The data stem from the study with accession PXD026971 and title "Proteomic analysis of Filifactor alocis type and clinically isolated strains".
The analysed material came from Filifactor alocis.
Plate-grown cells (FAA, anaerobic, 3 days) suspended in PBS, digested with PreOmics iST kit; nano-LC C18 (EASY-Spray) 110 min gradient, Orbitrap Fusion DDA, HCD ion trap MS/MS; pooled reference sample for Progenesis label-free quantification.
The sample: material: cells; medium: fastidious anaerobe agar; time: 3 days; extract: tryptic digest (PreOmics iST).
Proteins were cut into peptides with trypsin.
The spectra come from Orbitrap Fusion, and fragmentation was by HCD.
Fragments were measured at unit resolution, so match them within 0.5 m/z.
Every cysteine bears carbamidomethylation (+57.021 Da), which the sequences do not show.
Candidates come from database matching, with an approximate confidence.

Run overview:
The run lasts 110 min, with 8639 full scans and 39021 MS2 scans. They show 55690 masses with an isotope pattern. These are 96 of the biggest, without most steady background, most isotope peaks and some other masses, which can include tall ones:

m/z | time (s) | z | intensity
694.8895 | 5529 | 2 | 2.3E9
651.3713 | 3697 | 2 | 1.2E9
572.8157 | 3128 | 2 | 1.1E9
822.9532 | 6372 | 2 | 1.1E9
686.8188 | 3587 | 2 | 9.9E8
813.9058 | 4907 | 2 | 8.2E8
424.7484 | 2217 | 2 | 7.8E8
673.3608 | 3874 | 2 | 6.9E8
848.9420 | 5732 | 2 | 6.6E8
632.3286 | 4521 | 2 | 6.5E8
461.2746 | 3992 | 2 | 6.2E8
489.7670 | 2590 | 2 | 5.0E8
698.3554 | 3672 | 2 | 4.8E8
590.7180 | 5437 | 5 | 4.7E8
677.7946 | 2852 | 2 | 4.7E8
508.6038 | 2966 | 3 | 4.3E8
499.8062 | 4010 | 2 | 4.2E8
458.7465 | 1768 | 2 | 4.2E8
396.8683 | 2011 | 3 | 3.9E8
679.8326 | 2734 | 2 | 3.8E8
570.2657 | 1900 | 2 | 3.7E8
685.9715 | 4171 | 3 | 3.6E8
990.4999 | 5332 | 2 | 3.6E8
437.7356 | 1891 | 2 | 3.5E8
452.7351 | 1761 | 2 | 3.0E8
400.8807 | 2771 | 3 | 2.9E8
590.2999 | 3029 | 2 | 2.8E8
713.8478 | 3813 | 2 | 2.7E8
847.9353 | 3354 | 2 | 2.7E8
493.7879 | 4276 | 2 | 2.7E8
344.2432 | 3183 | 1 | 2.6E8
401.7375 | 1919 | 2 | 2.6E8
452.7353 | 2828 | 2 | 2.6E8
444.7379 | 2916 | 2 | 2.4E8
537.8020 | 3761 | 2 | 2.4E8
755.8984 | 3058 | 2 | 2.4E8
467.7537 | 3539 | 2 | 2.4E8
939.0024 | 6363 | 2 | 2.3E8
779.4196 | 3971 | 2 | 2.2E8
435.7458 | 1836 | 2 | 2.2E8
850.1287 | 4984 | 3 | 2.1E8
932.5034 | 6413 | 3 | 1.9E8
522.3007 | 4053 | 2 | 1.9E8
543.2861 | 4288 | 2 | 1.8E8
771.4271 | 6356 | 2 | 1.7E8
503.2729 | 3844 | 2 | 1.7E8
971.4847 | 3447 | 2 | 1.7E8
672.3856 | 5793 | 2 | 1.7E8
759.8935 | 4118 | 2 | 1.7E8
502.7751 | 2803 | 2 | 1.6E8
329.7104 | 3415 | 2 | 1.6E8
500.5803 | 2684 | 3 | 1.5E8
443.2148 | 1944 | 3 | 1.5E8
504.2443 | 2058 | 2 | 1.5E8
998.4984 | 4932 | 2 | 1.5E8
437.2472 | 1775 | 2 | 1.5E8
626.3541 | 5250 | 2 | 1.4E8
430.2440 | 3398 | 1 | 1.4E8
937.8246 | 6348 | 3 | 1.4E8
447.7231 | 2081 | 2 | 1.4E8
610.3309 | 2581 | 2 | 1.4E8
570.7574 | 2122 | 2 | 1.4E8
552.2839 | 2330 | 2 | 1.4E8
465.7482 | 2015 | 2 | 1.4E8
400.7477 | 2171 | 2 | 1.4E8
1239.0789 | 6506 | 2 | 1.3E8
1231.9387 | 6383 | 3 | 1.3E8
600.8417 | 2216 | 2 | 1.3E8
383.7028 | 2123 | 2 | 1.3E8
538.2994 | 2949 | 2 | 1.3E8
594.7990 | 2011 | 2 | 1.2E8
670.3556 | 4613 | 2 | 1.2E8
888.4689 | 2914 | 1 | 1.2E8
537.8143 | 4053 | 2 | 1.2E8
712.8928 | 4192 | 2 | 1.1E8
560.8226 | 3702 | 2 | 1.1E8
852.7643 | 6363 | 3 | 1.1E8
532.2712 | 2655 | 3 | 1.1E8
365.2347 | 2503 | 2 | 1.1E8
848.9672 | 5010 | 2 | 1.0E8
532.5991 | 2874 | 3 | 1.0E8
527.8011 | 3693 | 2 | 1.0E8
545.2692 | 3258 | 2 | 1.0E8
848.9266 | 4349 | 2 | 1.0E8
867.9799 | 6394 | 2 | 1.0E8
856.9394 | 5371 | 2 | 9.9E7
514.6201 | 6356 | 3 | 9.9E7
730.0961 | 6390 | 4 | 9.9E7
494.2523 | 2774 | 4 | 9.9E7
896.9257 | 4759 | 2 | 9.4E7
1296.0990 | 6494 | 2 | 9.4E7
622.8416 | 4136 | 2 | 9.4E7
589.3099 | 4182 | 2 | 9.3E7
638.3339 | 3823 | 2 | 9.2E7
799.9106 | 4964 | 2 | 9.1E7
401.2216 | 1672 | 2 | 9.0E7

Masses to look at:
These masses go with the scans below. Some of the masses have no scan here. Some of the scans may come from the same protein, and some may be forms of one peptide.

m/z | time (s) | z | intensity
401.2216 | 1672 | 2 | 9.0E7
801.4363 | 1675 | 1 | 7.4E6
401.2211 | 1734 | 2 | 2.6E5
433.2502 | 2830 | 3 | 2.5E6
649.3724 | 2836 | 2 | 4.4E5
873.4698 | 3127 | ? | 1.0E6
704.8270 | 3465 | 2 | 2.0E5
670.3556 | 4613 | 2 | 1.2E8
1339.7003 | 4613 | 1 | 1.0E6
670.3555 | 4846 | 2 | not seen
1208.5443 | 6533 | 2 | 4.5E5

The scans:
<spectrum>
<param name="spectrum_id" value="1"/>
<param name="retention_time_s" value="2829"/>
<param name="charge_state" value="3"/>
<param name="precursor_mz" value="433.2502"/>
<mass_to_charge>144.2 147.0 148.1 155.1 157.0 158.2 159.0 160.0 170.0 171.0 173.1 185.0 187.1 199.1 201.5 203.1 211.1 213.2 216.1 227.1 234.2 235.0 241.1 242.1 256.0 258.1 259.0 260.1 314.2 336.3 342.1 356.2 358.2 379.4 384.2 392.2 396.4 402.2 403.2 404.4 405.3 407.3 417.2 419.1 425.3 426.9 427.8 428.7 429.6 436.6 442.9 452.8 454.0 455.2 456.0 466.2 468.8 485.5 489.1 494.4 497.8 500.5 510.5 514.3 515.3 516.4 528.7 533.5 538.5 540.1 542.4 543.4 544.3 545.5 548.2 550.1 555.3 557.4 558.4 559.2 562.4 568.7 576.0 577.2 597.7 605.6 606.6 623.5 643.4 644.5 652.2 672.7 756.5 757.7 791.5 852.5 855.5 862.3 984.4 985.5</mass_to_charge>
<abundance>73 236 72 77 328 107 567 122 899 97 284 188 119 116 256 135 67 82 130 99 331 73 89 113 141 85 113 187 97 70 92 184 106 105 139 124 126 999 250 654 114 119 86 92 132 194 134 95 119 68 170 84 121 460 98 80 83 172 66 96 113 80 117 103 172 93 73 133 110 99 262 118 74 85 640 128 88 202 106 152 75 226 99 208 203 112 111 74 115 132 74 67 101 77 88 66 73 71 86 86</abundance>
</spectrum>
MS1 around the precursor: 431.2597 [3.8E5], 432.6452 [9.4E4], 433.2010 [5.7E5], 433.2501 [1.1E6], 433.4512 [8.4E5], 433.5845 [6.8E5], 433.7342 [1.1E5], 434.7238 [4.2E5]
First choice: SPEEVIKIPASK (high)
Labelled peaks:
402.2  y4
404.4  y11^3+
548.2  y10-H2O^2+
234.2  y2
157.0  a2
403.2  y4 M+1
147.0  y1
557.4  y10^2+
185.0  b2
515.3  y5
216.1  y2-H2O
392.2  b7^2+
643.4  y6
756.5  y7
314.2  b3
855.5  y8

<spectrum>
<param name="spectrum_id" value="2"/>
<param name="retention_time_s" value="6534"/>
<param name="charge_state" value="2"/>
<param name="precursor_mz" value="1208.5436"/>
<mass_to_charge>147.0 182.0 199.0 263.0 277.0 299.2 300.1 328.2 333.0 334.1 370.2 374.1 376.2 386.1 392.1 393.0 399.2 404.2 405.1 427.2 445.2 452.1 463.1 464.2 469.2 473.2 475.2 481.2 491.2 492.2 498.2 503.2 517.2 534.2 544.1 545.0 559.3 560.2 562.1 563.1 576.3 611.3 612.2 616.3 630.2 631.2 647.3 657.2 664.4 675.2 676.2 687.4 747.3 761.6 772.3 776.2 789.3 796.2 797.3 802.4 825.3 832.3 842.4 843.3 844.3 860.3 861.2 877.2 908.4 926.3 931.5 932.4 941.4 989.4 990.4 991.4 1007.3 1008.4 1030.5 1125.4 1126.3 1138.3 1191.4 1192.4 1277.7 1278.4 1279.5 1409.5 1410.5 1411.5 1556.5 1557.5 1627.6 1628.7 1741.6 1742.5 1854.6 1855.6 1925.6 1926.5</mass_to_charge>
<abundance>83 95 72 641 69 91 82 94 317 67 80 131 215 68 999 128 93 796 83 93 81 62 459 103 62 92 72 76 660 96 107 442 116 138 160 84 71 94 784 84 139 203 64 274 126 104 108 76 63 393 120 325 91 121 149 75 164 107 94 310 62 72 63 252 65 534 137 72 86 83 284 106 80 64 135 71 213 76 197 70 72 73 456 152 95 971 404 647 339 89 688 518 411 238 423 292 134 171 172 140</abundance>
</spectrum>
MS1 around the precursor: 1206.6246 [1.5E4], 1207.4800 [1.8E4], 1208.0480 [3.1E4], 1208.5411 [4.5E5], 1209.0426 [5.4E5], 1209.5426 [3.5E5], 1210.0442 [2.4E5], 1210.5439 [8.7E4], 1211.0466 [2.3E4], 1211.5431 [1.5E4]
First choice: no confident match

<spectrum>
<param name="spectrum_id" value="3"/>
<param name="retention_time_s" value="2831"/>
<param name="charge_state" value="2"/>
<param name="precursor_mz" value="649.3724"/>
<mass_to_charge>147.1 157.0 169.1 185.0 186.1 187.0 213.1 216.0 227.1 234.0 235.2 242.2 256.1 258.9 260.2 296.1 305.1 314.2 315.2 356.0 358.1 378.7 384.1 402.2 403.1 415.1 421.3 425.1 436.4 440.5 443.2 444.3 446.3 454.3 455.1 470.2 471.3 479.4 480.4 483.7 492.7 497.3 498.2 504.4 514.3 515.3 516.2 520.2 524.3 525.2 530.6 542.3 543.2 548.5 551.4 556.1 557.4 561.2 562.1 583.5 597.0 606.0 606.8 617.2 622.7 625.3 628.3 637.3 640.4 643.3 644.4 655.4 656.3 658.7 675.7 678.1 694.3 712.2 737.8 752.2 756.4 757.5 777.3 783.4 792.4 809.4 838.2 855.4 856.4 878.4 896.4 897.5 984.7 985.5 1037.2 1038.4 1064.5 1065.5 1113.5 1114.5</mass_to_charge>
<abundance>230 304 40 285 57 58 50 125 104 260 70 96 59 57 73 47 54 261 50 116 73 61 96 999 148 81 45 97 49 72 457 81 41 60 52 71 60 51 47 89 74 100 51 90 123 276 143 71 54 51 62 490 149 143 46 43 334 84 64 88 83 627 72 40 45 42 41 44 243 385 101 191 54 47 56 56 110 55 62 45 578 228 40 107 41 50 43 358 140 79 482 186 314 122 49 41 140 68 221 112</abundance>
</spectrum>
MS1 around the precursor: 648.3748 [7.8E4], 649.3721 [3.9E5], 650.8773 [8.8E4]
Same neutral mass as scan 1, at another charge and at about the same time. Shared peaks include that scan's y1, y2, y4, y5, y6, y7, y8 and y10^2+.
First choice: SPEEVIKIPASK (high)
Labelled peaks:
402.2  y4
606.0  y11^2+
756.4  y7
542.3  b5
896.4  b8
443.2  b4
643.3  y6
855.4  y8
557.4  y10^2+
984.7  y9
157.0  a2
185.0  b2
515.3  y5
314.2  b3
234.0  y2
640.4  precursor-H2O^2+
147.1  y1
757.5  y7 M+1
1113.5  y10
655.4  b6
897.5  b8 M+1
543.2  b5 M+1
403.1  y4 M+1
1064.5  b10
856.4  y8 M+1
216.0  y2-H2O
514.3  a5
985.5  y9 M+1
1114.5  y10 M+1
783.4  b7
644.4  y6 M+1
497.3  y5-H2O or b9^2+
425.1  b4-H2O
384.1  y4-H2O
444.3  b4 M+1
415.1  a4
878.4  b8-H2O
1065.5  b10 M+1
656.3  b6 M+1
524.3  b5-H2O
305.1  y3
296.1  b3-H2O
637.3  b6-H2O
625.3  y6-H2O

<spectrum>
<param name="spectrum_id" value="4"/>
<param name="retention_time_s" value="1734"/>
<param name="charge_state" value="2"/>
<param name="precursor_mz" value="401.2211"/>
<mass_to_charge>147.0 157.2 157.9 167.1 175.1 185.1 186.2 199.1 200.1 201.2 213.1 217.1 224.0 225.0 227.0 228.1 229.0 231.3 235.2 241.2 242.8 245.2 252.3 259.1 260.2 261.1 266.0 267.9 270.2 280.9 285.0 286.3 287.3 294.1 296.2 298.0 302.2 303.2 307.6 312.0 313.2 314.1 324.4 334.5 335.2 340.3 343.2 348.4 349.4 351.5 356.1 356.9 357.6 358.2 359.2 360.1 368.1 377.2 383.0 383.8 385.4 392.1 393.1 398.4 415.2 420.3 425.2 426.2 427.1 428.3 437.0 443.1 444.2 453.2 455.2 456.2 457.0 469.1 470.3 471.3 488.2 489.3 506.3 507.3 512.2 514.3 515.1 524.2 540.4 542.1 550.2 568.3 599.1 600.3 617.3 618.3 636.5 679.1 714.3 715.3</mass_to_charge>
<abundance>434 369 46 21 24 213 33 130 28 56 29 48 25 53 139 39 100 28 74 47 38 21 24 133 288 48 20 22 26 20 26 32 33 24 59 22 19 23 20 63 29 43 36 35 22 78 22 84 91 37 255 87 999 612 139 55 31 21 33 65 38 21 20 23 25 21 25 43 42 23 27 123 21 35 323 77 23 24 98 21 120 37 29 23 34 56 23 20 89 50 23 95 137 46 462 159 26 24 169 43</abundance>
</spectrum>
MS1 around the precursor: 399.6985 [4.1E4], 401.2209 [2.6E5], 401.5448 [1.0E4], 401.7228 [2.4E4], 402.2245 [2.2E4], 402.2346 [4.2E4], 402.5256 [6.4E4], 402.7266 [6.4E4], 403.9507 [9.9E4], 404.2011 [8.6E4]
Compared with scan 1, this peptide measures about 496.30 Da lighter. Recurring here: scan 1's b2, b3 and y1. Shifted by that mass: that scan's y7 to 260.2 (y2 here), y8 to 359.2 (y3 here).
First choice: SPEEVIK (high)
Labelled peaks:
357.6  y6^2+
617.3  y5
147.0  y1
157.2  a2
260.2  y2
185.1  b2
714.3  y6
618.3  y5 M+1
359.2  y3
443.1  b4
488.2  y4
470.3  y4-H2O
296.2  b3-H2O
542.1  b5
715.3  y6 M+1
314.1  b3
489.3  y4 M+1
471.3  y4-H2O M+1
444.2  b4 M+1
524.2  b5-H2O

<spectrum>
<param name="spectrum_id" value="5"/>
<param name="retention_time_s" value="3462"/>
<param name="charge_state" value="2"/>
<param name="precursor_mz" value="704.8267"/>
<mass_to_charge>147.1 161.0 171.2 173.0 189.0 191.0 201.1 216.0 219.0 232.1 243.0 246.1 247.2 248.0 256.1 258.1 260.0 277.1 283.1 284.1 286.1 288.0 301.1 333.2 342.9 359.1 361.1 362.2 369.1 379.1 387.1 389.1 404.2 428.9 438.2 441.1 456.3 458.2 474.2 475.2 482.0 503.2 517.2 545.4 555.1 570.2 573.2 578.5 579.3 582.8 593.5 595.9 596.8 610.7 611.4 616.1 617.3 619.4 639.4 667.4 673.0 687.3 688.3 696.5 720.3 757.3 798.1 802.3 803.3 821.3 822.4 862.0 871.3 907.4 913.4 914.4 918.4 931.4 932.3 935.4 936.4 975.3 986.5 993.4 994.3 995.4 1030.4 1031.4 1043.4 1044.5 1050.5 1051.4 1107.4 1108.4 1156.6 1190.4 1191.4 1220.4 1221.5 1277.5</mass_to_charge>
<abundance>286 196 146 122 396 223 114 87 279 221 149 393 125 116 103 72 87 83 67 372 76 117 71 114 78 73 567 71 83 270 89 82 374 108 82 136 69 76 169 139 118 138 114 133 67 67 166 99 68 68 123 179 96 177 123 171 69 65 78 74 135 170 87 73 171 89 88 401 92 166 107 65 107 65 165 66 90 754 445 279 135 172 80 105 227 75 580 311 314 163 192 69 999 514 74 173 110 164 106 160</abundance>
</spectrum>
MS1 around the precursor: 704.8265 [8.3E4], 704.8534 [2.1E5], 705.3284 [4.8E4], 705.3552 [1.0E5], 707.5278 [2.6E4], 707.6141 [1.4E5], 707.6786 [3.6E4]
First choice: MSCVEDALVAGEK (high)
Labelled peaks:
931.4  y9
1030.4  y10
361.1  b3-H2O
932.3  y9 M+1
802.3  y8
404.2  y4
1031.4  y10 M+1
147.1  y1
219.0  b2
379.1  b3
191.0  a2
595.9  y11^2+
1190.4  y11
687.3  y7
913.4  y9-H2O
1277.5  y12
503.2  y5
333.2  y3
201.1  b2-H2O
1191.4  y11 M+1
803.3  y8 M+1
387.1  y4-NH3
688.3  y7 M+1
639.4  y12^2+
258.1  y2-H2O
362.2  b3-H2O M+1

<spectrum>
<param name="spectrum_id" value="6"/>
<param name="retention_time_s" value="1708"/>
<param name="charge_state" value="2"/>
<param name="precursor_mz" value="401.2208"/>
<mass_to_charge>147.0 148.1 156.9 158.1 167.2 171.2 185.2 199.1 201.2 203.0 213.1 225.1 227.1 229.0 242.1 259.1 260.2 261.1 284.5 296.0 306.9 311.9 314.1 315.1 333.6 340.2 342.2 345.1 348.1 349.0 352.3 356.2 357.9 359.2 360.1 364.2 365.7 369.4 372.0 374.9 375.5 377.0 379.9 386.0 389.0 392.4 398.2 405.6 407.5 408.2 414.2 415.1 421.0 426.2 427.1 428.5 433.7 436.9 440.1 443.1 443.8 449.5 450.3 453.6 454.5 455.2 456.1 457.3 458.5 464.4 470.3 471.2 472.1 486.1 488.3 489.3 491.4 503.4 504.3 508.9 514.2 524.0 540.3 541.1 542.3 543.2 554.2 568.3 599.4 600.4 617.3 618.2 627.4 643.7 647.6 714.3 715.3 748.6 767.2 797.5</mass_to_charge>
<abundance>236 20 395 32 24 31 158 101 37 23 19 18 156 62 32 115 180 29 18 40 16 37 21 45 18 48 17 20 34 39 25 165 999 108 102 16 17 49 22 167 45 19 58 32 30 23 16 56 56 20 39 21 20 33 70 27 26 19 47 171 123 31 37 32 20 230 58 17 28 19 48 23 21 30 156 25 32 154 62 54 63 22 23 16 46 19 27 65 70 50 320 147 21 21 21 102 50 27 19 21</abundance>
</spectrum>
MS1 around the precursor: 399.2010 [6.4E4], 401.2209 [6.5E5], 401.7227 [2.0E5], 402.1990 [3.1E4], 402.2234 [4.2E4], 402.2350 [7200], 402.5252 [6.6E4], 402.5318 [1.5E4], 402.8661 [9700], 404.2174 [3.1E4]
The same precursor as scan 4 and at about the same time. Shared peaks include scan 4's b5, y1, y2, y3, y4, y5, y6 and y6^2+.
First choice: SPEEVIK (high)
Labelled peaks:
357.9  y6^2+
156.9  a2
617.3  y5
147.0  y1
260.2  y2
443.1  b4
185.2  b2
488.3  y4
618.2  y5 M+1
359.2  y3
714.3  y6
715.3  y6 M+1
470.3  y4-H2O
542.3  b5
296.0  b3-H2O
242.1  y2-H2O
489.3  y4 M+1
314.1  b3
543.2  b5 M+1

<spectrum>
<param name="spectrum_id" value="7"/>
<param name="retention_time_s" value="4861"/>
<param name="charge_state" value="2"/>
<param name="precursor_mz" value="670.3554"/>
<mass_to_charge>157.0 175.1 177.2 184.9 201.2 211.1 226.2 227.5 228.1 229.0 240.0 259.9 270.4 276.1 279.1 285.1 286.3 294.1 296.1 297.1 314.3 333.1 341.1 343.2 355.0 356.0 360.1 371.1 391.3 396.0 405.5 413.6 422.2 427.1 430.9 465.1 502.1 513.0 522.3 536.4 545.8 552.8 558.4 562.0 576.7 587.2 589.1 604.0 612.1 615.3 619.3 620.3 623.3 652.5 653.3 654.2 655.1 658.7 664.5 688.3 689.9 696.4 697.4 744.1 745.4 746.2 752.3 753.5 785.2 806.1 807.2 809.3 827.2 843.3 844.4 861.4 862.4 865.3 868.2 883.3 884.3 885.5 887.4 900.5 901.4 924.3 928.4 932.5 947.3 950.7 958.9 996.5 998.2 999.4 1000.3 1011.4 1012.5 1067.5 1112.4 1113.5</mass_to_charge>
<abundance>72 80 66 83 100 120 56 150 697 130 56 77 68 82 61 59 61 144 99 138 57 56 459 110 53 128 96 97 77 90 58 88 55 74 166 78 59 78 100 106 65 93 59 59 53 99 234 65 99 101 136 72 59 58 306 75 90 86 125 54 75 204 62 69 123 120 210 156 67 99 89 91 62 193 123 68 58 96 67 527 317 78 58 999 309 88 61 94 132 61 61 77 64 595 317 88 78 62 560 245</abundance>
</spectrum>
First choice: VQLVGFGSFETR (high)
Labelled peaks:
900.5  y8
228.1  b2
999.4  y9
1112.4  y10
341.1  b3
1000.3  y9 M+1
901.4  y8 M+1
1113.5  y10 M+1
696.4  y6
843.3  y7
844.4  y7 M+1
211.1  b2-NH3
276.1  y2
175.1  y1
157.0  y1-H2O
697.4  y6 M+1

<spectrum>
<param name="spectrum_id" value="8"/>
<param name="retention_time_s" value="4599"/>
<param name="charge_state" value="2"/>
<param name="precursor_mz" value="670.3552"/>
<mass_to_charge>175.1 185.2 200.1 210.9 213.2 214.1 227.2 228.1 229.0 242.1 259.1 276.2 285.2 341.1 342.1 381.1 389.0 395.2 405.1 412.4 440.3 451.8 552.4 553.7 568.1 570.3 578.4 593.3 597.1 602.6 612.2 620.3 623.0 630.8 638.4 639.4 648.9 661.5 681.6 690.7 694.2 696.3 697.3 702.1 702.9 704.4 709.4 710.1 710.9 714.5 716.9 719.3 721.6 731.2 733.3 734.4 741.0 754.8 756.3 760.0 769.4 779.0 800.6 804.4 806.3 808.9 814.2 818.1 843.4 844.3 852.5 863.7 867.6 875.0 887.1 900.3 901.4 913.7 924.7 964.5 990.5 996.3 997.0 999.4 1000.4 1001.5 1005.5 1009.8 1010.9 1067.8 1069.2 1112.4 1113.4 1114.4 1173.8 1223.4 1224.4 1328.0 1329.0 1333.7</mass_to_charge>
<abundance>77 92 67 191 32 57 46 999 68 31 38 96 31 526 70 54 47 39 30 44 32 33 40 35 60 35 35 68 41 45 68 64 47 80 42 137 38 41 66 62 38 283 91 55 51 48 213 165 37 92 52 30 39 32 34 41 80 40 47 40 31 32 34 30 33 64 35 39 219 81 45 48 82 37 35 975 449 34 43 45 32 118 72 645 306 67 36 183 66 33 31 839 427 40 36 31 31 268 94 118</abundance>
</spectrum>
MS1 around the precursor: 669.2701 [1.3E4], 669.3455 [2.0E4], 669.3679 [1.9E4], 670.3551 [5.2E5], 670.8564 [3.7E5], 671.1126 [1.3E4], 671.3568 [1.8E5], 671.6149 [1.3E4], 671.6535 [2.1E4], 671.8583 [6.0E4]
The same precursor as scan 7, but 4 min earlier. Recurring here: that scan's b3, y1, y2, y6, y7, y8, y9 and y10.
First choice: VQLVGFGSFETR (high)
Labelled peaks:
228.1  b2
900.3  y8
1112.4  y10
999.4  y9
341.1  b3
901.4  y8 M+1
1113.4  y10 M+1
1000.4  y9 M+1
696.3  y6
843.4  y7
210.9  b2-NH3
639.4  y5
276.2  y2
697.3  y6 M+1
844.3  y7 M+1
175.1  y1
200.1  a2
259.1  y2-NH3
440.3  b4
405.1  y3

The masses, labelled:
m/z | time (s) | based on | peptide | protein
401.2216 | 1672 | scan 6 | SPEEVIK | hup
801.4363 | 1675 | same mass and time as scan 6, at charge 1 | SPEEVIK | hup
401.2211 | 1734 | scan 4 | SPEEVIK | hup
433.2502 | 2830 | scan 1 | SPEEVIKIPASK | hup
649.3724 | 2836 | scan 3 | SPEEVIKIPASK | hup
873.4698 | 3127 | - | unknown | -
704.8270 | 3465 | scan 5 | MSCVEDALVAGEK | hup
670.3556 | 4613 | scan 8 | VQLVGFGSFETR | hup
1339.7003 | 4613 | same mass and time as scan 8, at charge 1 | VQLVGFGSFETR | hup
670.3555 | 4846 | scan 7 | VQLVGFGSFETR | hup
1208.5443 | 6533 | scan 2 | unknown | -

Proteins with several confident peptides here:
- Scans 1, 3, 4, 5, 6, 7 and 8: 4 peptides of DNA-binding protein HU (hup, D6GS02). These scans cover residues 29-53 and 65-76 of its 93 residues.